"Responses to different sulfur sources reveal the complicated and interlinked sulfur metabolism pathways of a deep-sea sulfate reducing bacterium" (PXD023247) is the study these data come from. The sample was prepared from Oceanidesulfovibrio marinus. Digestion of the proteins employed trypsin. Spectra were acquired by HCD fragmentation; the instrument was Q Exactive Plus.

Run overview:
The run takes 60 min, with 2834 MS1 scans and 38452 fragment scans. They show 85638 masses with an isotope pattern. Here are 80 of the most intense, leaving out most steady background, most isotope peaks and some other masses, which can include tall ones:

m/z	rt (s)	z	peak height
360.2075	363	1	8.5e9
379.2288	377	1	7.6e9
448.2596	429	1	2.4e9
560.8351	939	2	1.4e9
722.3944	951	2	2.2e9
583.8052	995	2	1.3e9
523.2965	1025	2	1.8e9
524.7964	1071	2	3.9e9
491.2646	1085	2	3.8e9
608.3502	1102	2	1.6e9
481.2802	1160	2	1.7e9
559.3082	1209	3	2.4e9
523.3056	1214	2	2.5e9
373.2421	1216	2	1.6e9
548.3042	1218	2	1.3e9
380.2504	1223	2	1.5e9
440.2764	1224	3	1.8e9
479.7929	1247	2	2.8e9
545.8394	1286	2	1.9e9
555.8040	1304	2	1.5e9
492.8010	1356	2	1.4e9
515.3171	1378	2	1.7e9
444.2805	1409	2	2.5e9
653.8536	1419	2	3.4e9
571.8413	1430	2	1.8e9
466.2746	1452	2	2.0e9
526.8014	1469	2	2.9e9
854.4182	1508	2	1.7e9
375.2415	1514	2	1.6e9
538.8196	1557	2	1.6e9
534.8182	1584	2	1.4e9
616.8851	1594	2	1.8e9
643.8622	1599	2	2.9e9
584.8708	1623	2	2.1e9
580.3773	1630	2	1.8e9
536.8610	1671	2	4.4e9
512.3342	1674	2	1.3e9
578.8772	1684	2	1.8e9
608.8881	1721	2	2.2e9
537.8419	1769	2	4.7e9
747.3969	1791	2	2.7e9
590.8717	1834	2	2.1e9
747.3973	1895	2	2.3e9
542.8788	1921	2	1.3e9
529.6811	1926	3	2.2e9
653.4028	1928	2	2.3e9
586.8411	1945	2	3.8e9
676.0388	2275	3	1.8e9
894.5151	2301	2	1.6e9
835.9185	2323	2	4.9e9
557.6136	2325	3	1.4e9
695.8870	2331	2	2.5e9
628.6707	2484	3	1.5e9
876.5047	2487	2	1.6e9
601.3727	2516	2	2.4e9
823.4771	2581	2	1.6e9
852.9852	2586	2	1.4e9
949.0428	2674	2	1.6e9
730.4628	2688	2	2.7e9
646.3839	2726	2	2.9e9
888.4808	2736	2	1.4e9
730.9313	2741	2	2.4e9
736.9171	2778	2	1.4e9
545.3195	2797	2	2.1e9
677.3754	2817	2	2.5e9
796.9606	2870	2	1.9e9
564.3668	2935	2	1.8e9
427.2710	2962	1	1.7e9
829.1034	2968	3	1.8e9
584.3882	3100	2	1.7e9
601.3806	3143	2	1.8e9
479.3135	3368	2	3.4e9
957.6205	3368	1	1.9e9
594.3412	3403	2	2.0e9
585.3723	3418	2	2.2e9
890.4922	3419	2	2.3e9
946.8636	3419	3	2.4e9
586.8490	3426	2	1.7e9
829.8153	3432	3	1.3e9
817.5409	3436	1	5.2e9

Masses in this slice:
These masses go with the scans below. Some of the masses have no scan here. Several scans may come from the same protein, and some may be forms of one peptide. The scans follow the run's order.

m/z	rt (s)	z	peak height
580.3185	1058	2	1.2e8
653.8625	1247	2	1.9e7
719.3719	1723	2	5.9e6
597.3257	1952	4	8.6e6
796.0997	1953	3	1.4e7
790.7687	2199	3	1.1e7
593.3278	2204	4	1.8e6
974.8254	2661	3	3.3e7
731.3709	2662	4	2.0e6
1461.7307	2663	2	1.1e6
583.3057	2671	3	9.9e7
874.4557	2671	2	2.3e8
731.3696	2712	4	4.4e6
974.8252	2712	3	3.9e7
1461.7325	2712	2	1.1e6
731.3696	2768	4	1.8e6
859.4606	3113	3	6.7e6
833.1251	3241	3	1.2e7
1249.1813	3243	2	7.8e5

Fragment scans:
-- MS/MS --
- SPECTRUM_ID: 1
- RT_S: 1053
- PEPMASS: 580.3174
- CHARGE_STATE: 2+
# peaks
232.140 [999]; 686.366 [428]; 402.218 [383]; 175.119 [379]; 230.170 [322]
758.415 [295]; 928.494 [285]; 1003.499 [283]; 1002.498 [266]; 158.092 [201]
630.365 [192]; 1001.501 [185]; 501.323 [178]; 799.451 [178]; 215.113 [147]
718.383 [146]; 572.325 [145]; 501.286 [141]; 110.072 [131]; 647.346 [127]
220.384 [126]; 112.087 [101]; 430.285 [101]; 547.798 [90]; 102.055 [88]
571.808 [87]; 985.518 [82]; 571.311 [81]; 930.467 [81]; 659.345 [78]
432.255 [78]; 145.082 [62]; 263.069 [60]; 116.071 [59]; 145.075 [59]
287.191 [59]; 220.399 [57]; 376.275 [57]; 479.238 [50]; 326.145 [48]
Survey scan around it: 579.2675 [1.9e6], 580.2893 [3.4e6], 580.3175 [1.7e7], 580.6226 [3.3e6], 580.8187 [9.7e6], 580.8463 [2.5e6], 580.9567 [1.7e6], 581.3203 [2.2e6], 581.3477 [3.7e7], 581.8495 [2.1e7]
Interpretation: [TMT6plex]-GDVANLEGR [very strong, 99%]
Marked peaks: 232.140 y2, 686.366 b5, 402.218 b2, 175.119 y1, 230.170 whole tag, 758.415 y7, 928.494 b7, 158.092 y1-NH3, 799.451 b6, 215.113 y2-NH3, 572.325 b4, 501.286 b3, 112.087 immonium R-NH3, 102.055 immonium E, 571.808 p-NH3++, 985.518 b8, 571.311 p-H2O++, 659.345 y6, 287.191 b1

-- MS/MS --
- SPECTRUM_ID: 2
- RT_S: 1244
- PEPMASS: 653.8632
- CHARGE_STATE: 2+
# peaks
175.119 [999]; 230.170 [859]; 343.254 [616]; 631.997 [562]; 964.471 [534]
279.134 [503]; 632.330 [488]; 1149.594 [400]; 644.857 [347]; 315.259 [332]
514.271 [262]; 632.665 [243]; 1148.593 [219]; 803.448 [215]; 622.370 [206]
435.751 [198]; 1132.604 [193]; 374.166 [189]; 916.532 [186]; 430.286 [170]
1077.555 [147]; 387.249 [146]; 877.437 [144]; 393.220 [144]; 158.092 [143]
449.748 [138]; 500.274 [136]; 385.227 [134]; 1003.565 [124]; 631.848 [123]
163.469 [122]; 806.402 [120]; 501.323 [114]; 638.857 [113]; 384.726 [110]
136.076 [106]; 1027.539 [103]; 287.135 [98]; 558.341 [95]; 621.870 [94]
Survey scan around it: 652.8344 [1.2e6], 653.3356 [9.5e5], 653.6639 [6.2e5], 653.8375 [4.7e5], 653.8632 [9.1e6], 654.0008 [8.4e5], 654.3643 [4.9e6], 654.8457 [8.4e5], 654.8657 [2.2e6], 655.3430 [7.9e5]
Interpretation: [TMT6plex]-LSAGSTGLSER [very strong, 99%]
Marked peaks: 175.119 y1, 230.170 whole tag, 343.254 b1, 964.471 y10, 644.857 p-H2O++, 315.259 a1, 803.448 b7, 1132.604 b10, 374.166 y3-NH3, 916.532 b8, 430.286 b2, 877.437 y9, 158.092 y1-NH3, 1003.565 b9, 806.402 y8, 501.323 b3, 287.135 y2-NH3, 558.341 b4

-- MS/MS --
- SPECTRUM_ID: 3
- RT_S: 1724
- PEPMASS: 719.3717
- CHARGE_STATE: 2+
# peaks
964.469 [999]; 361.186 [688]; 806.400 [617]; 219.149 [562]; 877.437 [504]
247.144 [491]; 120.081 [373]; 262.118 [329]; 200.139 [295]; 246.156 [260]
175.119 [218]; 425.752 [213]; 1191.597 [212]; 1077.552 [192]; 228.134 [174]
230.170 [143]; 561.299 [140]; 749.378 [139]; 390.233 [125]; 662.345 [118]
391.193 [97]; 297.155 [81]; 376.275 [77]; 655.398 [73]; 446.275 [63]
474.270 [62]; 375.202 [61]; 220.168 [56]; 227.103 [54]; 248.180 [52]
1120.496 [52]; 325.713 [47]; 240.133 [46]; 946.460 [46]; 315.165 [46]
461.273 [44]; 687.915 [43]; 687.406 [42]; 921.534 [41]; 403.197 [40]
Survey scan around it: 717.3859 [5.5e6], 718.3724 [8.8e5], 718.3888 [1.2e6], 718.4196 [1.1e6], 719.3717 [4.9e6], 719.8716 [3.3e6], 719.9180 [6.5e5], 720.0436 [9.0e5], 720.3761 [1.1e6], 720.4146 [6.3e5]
Relative to scan 2, this peptide measures about 131.02 Da heavier. Recurring here: scan 2's y1, y8 and y10. Shifted by that mass: that scan's b1 to 474.270 (b4 here), b2 to 561.299 (b5 here).
Interpretation: VFNLSAGSTGLSER [very strong, 99%]
Marked peaks: 964.469 y10, 361.186 b3, 806.400 y8, 219.149 a2, 877.437 b9, 247.144 b2, 120.081 immonium F, 262.118 internal-FN, 200.139 internal-NL-CO, 175.119 y1, 1191.597 y12, 1077.552 y11, 228.134 internal-NL, 561.299 b5, 749.378 y7, 662.345 y6, 391.193 y3, 297.155 internal-NLS-H2O, 446.275 a4, 474.270 b4, 375.202 internal-FNL, 946.460 y10-H2O, 315.165 internal-NLS

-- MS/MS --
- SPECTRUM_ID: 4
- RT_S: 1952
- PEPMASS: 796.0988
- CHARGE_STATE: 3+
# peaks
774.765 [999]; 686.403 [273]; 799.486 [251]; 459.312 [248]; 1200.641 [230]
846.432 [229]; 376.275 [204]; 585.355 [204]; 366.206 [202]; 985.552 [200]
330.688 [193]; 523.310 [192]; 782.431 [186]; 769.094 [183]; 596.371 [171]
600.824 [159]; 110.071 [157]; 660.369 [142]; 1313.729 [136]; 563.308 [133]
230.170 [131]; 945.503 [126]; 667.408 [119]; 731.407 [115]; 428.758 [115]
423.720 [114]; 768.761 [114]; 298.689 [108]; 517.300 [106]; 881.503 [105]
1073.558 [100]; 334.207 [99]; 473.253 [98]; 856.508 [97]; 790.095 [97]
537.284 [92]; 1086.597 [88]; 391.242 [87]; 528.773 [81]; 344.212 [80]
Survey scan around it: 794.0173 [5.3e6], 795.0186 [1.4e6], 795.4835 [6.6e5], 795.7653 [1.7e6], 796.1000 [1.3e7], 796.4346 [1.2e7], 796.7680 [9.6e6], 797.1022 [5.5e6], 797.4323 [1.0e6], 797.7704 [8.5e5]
Interpretation: [TMT6plex]-NAGLTIGETGGIQVDAHM[Oxidation]K[TMT6plex] [very strong, 99%]
Marked peaks: 774.765 p-CH4SO+++, 686.403 b5, 799.486 b6, 459.312 y2-CH4SO, 1200.641 b11, 846.432 y5, 376.275 y1, 585.355 b4, 366.206 y4++, 985.552 b8, 330.688 y3++, 523.310 y2, 782.431 y5-CH4SO, 596.371 y3-CH4SO, 110.071 immonium H, 660.369 y3, 1313.729 b12, 230.170 whole tag, 945.503 y6, 667.408 y4-CH4SO, 731.407 y4, 423.720 y5++, 298.689 y3-CH4SO++, 881.503 y6-CH4SO, 1073.558 y7, 334.207 y4-CH4SO++, 473.253 y6++, 856.508 b7, 790.095 p-H2O+++, 537.284 y7++, 1086.597 b9, 528.773 y7-NH3++, 344.212 b1

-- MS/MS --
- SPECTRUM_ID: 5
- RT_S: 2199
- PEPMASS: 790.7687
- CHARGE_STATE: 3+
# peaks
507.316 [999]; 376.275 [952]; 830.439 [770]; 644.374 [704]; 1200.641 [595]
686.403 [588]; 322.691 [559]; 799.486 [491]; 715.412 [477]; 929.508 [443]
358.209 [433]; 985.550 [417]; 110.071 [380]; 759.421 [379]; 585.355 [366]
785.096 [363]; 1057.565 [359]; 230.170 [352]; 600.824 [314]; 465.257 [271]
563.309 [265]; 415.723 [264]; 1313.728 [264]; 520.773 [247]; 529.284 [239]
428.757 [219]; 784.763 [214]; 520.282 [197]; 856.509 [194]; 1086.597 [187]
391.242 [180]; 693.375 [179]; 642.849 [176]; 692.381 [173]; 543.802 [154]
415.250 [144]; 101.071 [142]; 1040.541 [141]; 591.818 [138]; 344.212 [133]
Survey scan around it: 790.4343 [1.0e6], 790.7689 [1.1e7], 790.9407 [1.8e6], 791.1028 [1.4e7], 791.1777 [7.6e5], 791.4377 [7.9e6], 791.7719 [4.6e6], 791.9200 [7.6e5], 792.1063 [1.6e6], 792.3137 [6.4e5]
Relative to scan 4, this peptide measures about 15.99 Da lighter. Recurring here: scan 4's b5, b6, b7, b8, b9, b11, b12 and y1. Moved by the same mass, divided by the ion's charge: that scan's y2 to 507.316, y3 to 644.374, y3++ to 322.691, y4 to 715.412, y4++ to 358.209.
Interpretation: [TMT6plex]-NAGLTIGETGGIQVDAHMK[TMT6plex] [very strong, 99%]
Marked peaks: 507.316 y2, 376.275 y1, 830.439 y5, 644.374 y3, 1200.641 b11, 686.403 b5, 322.691 y3++, 799.486 b6, 715.412 y4, 929.508 y6, 358.209 y4++, 985.550 b8, 110.071 immonium H, 585.355 b4, 785.096 p-NH3+++, 1057.565 y7, 230.170 whole tag, 465.257 y6++, 415.723 y5++, 1313.728 b12, 520.773 y7-NH3++, 529.284 y7++, 784.763 p-H2O+++, 520.282 y7-H2O++, 856.509 b7, 1086.597 b9, 693.375 y11++, 642.849 y10++, 415.250 b2, 101.071 immonium Q, 1040.541 y7-NH3, 344.212 b1

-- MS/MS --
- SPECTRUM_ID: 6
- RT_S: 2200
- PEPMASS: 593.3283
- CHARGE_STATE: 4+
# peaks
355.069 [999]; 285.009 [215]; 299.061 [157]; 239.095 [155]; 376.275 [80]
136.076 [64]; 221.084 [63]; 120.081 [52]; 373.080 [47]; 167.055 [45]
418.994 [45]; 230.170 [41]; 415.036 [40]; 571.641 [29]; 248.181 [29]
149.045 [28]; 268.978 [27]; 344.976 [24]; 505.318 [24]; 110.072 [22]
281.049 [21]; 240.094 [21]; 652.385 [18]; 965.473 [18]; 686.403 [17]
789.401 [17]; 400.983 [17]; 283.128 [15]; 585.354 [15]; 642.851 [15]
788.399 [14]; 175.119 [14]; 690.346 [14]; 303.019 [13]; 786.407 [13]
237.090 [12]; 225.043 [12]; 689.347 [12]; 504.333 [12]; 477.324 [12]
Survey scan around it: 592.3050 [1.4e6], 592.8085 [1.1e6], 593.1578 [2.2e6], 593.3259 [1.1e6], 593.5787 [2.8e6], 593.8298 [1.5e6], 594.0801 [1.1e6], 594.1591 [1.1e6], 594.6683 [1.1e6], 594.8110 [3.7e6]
Same neutral mass as scan 5, at another charge and at about the same time. Shared peaks include scan 5's b4, b5, y1 and y10++.
Interpretation: [TMT6plex]-NAGLTIGETGGIQVDAHMK[TMT6plex] [strong, 90%]
Marked peaks: 376.275 y1, 230.170 whole tag, 110.072 immonium H, 686.403 b5, 585.354 b4, 642.851 y10++, 786.407 y13++

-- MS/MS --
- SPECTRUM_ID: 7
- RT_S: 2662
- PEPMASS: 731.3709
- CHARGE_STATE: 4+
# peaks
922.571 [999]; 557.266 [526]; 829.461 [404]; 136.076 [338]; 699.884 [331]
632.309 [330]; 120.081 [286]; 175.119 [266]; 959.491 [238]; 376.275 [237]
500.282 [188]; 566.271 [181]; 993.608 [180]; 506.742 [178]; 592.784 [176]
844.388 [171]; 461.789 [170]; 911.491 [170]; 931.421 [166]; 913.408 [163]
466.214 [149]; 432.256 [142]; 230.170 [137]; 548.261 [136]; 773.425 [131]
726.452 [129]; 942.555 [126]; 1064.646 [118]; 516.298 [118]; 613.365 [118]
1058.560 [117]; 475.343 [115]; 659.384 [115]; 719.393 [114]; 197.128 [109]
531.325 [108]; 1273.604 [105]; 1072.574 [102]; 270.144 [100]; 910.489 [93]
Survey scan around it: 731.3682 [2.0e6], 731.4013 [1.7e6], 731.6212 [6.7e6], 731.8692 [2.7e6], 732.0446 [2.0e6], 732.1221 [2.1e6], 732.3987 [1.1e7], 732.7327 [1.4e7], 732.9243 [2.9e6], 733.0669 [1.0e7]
Interpretation: [TMT6plex]-ANTVDVIEEN[Deamidated]GVSEYLGENGAVTGVR [strong, 90%]
Marked peaks: 829.461 b6, 136.076 immonium Y, 175.119 y1, 959.491 y10, 432.256 y4, 230.170 whole tag, 773.425 y8, 516.298 b3, 659.384 y7, 531.325 y5, 1072.574 y11

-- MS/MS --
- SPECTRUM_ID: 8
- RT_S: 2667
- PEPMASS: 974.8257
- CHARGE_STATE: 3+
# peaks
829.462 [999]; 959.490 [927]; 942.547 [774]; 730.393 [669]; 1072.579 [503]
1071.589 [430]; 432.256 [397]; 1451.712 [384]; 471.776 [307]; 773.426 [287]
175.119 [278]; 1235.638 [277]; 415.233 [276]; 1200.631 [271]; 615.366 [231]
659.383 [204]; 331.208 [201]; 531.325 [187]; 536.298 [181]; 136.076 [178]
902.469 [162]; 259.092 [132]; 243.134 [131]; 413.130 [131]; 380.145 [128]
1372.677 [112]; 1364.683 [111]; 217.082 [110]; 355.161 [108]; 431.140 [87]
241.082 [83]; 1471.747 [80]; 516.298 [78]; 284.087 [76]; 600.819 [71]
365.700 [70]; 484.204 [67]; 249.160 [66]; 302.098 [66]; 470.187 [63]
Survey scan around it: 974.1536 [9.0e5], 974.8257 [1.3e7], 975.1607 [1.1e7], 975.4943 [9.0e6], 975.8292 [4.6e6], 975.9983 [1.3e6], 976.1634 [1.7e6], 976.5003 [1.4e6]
Same neutral mass as scan 7, in a different charge state and at about the same time. Recurring here: that scan's b6, y1, y4, y5, y7, y8, y10 and y11.
Interpretation: [TMT6plex]-ANTVDVIEEN[Deamidated]GVSEYLGENGAVTGVR [strong, 95%]
Marked peaks: 829.462 b6, 959.490 y10, 942.547 b7, 730.393 b5, 1072.579 y11, 1071.589 b8, 432.256 y4, 1451.712 y14, 773.426 y8, 175.119 y1, 1235.638 y12, 415.233 y4-NH3, 1200.631 b9, 615.366 b4, 659.383 y7, 331.208 y3, 531.325 y5, 136.076 immonium Y, 902.469 y9, 259.092 internal-EE, 243.134 internal-IE, 380.145 internal-SEY, 1372.677 b11, 1364.683 y13, 217.082 internal-SE, 431.140 internal-EEN[Deamidated]G, 241.082 internal-EE-H2O, 1471.747 b12, 516.298 b3, 284.087 internal-EN[Deamidated]G-H2O, 302.098 internal-EN[Deamidated]G

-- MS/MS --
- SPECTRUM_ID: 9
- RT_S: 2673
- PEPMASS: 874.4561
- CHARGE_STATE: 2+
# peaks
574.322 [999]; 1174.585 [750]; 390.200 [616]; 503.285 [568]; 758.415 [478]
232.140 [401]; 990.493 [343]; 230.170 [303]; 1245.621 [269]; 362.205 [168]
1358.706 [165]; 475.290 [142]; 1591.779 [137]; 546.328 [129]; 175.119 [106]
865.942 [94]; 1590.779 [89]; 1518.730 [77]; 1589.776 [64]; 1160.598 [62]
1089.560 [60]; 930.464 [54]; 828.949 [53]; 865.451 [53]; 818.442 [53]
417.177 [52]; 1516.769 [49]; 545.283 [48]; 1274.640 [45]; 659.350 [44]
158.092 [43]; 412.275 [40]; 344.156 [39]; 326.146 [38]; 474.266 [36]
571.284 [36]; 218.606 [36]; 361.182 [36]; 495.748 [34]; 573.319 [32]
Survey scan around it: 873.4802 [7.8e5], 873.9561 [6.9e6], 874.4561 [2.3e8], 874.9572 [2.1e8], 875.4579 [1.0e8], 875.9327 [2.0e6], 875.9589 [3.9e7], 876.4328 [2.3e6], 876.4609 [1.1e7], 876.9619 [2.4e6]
Relative to scan 1, this peptide measures about 588.28 Da heavier. Shared peaks include that scan's y1, y2, y6 and y7. Moved by the same mass: scan 1's b2 to 990.493 (b7 here), b3 to 1089.560 (b8 here), b4 to 1160.598 (b9 here), b5 to 1274.640 (b10 here), b7 to 1516.769 (b12 here).
Interpretation: [TMT6plex]-C[Carbamidomethyl]LAPFGDVANLEGR [very strong, 99%]
Marked peaks: 574.322 b3, 1174.585 y11, 390.200 b1, 503.285 b2, 758.415 y7, 232.140 y2, 990.493 b7, 230.170 whole tag, 1245.621 y12, 362.205 a1, 1358.706 y13, 475.290 a2, 546.328 a3, 175.119 y1, 865.942 p-NH3++, 1160.598 b9, 1089.560 b8, 930.464 y9, 865.451 p-H2O++, 818.442 b5, 417.177 internal-PFGD, 1516.769 b12, 1274.640 b10, 659.350 y6, 158.092 y1-NH3, 344.156 y3-NH3, 474.266 y4, 571.284 y5-NH3, 361.182 y3

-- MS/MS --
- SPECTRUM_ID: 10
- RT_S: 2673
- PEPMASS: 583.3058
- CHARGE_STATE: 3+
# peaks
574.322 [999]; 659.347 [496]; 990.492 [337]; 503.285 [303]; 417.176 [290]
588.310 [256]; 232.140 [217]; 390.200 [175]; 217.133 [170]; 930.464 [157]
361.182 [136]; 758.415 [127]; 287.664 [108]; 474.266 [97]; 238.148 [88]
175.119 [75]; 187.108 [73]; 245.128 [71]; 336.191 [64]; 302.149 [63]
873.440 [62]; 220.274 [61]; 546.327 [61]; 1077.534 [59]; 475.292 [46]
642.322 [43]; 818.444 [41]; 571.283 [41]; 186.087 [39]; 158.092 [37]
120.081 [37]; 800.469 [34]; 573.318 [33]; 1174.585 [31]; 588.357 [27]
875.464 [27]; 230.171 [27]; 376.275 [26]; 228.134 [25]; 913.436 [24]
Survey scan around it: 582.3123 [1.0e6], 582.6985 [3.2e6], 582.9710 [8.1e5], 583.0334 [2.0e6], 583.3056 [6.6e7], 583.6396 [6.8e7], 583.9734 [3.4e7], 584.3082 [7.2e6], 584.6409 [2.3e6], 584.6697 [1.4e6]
The same neutral mass as scan 9, at another charge and at about the same time. The peaks in common include that scan's y1, y2, y3, y4, y6, y7, y9 and y11.
Interpretation: [TMT6plex]-C[Carbamidomethyl]LAPFGDVANLEGR [very strong, 99%]
Marked peaks: 574.322 b3, 659.347 y6, 990.492 b7, 503.285 b2, 417.176 internal-PFGD, 588.310 y5, 232.140 y2, 390.200 b1, 217.133 internal-PF-CO, 930.464 y9, 361.182 y3, 758.415 y7, 474.266 y4, 175.119 y1, 245.128 internal-PF, 302.149 internal-PFG, 873.440 y8, 546.327 a3, 1077.534 y10, 475.292 a2, 642.322 y6-NH3, 818.444 b5, 571.283 y5-NH3, 186.087 internal-AN, 158.092 y1-NH3, 120.081 immonium F, 1174.585 y11, 875.464 b6, 230.171 whole tag, 228.134 internal-NL, 913.436 y9-NH3

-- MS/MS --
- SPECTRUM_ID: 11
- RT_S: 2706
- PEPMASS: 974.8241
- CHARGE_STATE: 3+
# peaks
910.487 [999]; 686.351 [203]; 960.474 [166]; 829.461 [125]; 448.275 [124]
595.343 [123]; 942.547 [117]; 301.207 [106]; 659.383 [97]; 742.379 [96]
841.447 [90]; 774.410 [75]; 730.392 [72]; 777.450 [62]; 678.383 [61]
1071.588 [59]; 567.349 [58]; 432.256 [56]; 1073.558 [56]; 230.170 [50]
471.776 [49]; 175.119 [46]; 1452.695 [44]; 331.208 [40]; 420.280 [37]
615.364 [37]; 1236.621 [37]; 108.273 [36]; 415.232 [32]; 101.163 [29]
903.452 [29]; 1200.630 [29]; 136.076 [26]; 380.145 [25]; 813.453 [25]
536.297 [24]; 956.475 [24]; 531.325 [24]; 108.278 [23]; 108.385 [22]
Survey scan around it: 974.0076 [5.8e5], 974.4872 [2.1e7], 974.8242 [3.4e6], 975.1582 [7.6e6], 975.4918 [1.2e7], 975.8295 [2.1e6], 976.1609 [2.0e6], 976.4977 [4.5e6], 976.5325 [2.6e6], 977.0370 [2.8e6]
The same neutral mass as scan 7, at another charge. A modification may sit on another residue here, which would move the fragments between the two sites. The peaks in common include that scan's b6, y1, y4, y5 and y7.
Interpretation: [TMT6plex]-ANTVDVIEENGVSEYLGEN[Deamidated]GAVTGVR [very strong, 99%]
Marked peaks: 960.474 y10, 829.461 b6, 942.547 b7, 301.207 b1, 659.383 y7, 774.410 y8, 730.392 b5, 1071.588 b8, 432.256 y4, 1073.558 y11, 230.170 whole tag, 175.119 y1, 1452.695 y14, 331.208 y3, 615.364 b4, 1236.621 y12, 415.232 y4-NH3, 903.452 y9, 1200.630 b9, 136.076 immonium Y, 380.145 internal-SEY, 531.325 y5

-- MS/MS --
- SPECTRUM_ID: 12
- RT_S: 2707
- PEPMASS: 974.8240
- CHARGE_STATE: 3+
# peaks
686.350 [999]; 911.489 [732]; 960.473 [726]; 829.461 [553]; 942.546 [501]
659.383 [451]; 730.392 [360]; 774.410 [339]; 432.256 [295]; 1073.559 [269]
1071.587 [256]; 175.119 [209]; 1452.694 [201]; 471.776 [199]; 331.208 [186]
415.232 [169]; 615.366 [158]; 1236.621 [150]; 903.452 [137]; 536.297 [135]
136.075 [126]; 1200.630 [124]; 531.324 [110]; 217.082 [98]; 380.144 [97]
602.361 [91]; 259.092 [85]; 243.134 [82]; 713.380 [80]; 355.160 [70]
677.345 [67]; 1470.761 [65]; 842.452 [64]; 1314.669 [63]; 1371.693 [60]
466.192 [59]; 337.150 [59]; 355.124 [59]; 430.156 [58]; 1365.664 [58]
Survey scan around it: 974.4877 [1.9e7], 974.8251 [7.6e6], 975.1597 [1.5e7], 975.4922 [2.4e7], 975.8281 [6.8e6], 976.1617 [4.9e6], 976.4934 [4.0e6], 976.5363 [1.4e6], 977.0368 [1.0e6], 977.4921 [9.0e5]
The same precursor as scan 11 and at about the same time. The peaks in common include that scan's y5, y7, y8, y9, y10, y11, y12 and y14.
Interpretation: [TMT6plex]-ANTVDVIEENGVSEYLGEN[Deamidated]GAVTGVR [very strong, 99%]
Marked peaks: 960.473 y10, 829.461 b6, 942.546 b7, 659.383 y7, 730.392 b5, 774.410 y8, 432.256 y4, 1073.559 y11, 1071.587 b8, 175.119 y1, 1452.694 y14, 331.208 y3, 415.232 y4-NH3, 615.366 b4, 1236.621 y12, 903.452 y9, 136.075 immonium Y, 1200.630 b9, 531.324 y5, 217.082 internal-SE, 380.144 internal-SEY, 602.361 y6, 259.092 internal-EE, 243.134 internal-IE, 1470.761 b12, 1314.669 b10, 1371.693 b11, 430.156 internal-EENG, 1365.664 y13

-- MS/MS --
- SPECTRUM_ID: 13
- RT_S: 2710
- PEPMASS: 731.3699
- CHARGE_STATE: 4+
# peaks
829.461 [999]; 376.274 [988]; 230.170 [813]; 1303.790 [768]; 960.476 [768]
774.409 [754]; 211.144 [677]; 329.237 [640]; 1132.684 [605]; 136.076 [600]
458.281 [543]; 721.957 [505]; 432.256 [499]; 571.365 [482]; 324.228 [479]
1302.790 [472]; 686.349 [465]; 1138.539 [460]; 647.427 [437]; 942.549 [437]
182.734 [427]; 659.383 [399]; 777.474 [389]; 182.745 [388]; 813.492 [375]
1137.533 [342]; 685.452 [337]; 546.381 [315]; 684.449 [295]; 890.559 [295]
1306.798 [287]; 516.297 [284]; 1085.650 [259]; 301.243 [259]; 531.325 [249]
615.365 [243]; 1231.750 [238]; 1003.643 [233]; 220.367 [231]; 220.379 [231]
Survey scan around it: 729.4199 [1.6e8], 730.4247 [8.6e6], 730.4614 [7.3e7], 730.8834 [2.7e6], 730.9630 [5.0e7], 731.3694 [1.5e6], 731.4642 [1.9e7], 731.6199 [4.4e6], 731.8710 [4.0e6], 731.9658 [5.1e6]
The same neutral mass as scan 11, at another charge and at about the same time. Shared peaks include scan 11's b4, b6, b7, y4, y5, y7, y8 and y10.
Interpretation: [TMT6plex]-ANTVDVIEENGVSEYLGEN[Deamidated]GAVTGVR [strong, 90%]
Marked peaks: 829.461 b6, 230.170 whole tag, 960.476 y10, 774.409 y8, 136.076 immonium Y, 432.256 y4, 942.549 b7, 659.383 y7, 516.297 b3, 531.325 y5, 615.365 b4

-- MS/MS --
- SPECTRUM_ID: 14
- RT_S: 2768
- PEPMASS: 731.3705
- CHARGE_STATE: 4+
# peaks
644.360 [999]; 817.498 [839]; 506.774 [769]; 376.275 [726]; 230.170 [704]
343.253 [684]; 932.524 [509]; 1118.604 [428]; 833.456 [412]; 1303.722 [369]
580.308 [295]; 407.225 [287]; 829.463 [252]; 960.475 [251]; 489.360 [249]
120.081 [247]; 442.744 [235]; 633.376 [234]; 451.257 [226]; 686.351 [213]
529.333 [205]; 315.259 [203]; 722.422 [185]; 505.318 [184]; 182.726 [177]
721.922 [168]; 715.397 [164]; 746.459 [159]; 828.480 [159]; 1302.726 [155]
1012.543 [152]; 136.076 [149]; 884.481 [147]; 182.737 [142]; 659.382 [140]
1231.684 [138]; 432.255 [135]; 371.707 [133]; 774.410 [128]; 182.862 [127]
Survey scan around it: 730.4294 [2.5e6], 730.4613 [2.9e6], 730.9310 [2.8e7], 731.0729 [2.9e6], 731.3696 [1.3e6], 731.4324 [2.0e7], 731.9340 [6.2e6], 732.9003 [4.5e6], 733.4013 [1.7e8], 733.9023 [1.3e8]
Same precursor as scan 7, but 2 min later. A modification may sit on another residue here, which would move the fragments between the two sites. Shared peaks include scan 7's b6, y4 and y7.
Interpretation: [TMT6plex]-ANTVDVIEENGVSEYLGEN[Deamidated]GAVTGVR [weak, 60%]; else something unlisted [weak, 40%]
Marked peaks: 230.170 whole tag, 829.463 b6, 960.475 y10, 136.076 immonium Y, 659.382 y7, 432.255 y4, 774.410 y8

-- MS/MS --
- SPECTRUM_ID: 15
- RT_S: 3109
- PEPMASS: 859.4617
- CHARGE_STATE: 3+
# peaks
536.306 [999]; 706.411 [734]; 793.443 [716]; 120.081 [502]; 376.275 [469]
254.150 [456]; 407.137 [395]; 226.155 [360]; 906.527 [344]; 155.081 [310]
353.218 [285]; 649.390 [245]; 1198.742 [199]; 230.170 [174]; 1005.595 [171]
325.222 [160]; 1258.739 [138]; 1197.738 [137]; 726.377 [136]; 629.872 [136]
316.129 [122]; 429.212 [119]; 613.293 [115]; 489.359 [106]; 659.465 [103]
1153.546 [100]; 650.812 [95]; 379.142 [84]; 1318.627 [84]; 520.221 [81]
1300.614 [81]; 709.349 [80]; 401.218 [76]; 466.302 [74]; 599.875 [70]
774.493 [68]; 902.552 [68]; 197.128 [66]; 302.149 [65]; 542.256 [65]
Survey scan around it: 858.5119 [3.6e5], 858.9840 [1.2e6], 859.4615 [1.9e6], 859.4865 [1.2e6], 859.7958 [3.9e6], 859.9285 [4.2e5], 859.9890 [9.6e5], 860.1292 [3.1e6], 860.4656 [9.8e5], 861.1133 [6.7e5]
Interpretation: VAGENAAIGDTATFPGVVLSGIC[Carbamidomethyl]K[TMT6plex] [strong, 90%]
Marked peaks: 536.306 y2, 706.411 y4, 793.443 y5, 120.081 immonium F, 376.275 y1, 254.150 internal-PGV, 906.527 y6, 155.081 internal-PG, 353.218 internal-PGVV, 649.390 y3, 230.170 whole tag, 1005.595 y7, 1258.739 y10, 726.377 b8, 629.872 y10++, 613.293 b7, 1153.546 b13-H2O, 1318.627 b14, 1300.614 b14-H2O, 709.349 b8-NH3, 401.218 internal-FPGV, 466.302 internal-PGVVL, 302.149 internal-FPG, 542.256 b6

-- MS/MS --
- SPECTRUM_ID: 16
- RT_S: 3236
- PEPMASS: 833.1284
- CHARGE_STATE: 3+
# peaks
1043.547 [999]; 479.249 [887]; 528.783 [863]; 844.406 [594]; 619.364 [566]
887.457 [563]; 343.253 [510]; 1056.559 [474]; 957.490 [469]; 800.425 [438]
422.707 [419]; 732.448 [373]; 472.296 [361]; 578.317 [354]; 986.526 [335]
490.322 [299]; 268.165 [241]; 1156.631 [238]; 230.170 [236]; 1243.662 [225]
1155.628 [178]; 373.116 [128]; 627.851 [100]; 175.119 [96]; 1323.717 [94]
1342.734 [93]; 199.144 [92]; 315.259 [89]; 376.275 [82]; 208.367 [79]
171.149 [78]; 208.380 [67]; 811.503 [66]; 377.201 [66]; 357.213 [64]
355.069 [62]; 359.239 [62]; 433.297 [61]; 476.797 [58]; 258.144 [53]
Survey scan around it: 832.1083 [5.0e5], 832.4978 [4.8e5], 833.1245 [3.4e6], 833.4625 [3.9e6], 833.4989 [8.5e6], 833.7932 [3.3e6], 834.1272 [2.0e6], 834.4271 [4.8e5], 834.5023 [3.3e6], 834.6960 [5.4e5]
Interpretation: [TMT6plex]-EIPC[Carbamidomethyl]DLVVVSIGVSPNTELAR [strong, 85%]; else something unlisted [very weak, 15%]
Marked peaks: 1043.547 y10, 844.406 b5, 887.457 y8, 1056.559 b7, 957.490 b6, 800.425 y7, 472.296 b2, 986.526 y9, 1156.631 y11, 230.170 whole tag, 1243.662 y12, 1155.628 b8, 373.116 internal-PC[Carbamidomethyl]D, 175.119 y1, 1323.717 b10-H2O, 1342.734 y13, 199.144 internal-VV, 171.149 internal-VV-CO, 357.213 internal-VSIG, 359.239 y3, 258.144 internal-SIG

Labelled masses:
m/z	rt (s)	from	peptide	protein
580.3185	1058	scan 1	[TMT6plex]-GDVANLEGR	Pyridine nucleotide-disulfide oxidoreductase (A0ABX6NCM5)
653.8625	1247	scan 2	[TMT6plex]-LSAGSTGLSER	Pyridine nucleotide-disulfide oxidoreductase (A0ABX6NCM5)
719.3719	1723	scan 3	VFNLSAGSTGLSER	Pyridine nucleotide-disulfide oxidoreductase (A0ABX6NCM5)
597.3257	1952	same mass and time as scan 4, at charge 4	[TMT6plex]-NAGLTIGETGGIQVDAHM[Oxidation]K[TMT6plex]	Pyridine nucleotide-disulfide oxidoreductase (A0ABX6NCM5)
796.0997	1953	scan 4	[TMT6plex]-NAGLTIGETGGIQVDAHM[Oxidation]K[TMT6plex]	Pyridine nucleotide-disulfide oxidoreductase (A0ABX6NCM5)
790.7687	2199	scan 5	[TMT6plex]-NAGLTIGETGGIQVDAHMK[TMT6plex]	Pyridine nucleotide-disulfide oxidoreductase (A0ABX6NCM5)
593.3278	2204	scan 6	[TMT6plex]-NAGLTIGETGGIQVDAHMK[TMT6plex]	Pyridine nucleotide-disulfide oxidoreductase (A0ABX6NCM5)
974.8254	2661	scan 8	[TMT6plex]-ANTVDVIEEN[Deamidated]GVSEYLGENGAVTGVR	Pyridine nucleotide-disulfide oxidoreductase (A0ABX6NCM5)
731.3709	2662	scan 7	[TMT6plex]-ANTVDVIEEN[Deamidated]GVSEYLGENGAVTGVR	Pyridine nucleotide-disulfide oxidoreductase (A0ABX6NCM5)
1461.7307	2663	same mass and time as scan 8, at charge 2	[TMT6plex]-ANTVDVIEEN[Deamidated]GVSEYLGENGAVTGVR	Pyridine nucleotide-disulfide oxidoreductase (A0ABX6NCM5)
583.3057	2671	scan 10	[TMT6plex]-C[Carbamidomethyl]LAPFGDVANLEGR	Pyridine nucleotide-disulfide oxidoreductase (A0ABX6NCM5)
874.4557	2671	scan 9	[TMT6plex]-C[Carbamidomethyl]LAPFGDVANLEGR	Pyridine nucleotide-disulfide oxidoreductase (A0ABX6NCM5)
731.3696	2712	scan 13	[TMT6plex]-ANTVDVIEENGVSEYLGEN[Deamidated]GAVTGVR	Pyridine nucleotide-disulfide oxidoreductase (A0ABX6NCM5)
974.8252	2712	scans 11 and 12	[TMT6plex]-ANTVDVIEENGVSEYLGEN[Deamidated]GAVTGVR	Pyridine nucleotide-disulfide oxidoreductase (A0ABX6NCM5)
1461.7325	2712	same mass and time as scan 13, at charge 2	[TMT6plex]-ANTVDVIEENGVSEYLGEN[Deamidated]GAVTGVR	Pyridine nucleotide-disulfide oxidoreductase (A0ABX6NCM5)
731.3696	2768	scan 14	[TMT6plex]-ANTVDVIEENGVSEYLGEN[Deamidated]GAVTGVR (uncertain)	Pyridine nucleotide-disulfide oxidoreductase (A0ABX6NCM5), if the peptide is right
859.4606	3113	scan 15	VAGENAAIGDTATFPGVVLSGIC[Carbamidomethyl]K[TMT6plex]	Pyridine nucleotide-disulfide oxidoreductase (A0ABX6NCM5)
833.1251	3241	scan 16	[TMT6plex]-EIPC[Carbamidomethyl]DLVVVSIGVSPNTELAR	Pyridine nucleotide-disulfide oxidoreductase (A0ABX6NCM5)
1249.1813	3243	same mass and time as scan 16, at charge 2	[TMT6plex]-EIPC[Carbamidomethyl]DLVVVSIGVSPNTELAR	Pyridine nucleotide-disulfide oxidoreductase (A0ABX6NCM5)

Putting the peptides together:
- Scans 1, 2, 3, 4, 5, 6, 7, 8, 9, 10, 11, 12, 13, 15 and 16: 8 peptides of Pyridine nucleotide-disulfide oxidoreductase (E8L03_03750, A0ABX6NCM5). These scans cover residues 212-237, 243-282 and 306-357 of its 564 residues. Scan 14 may belong here too.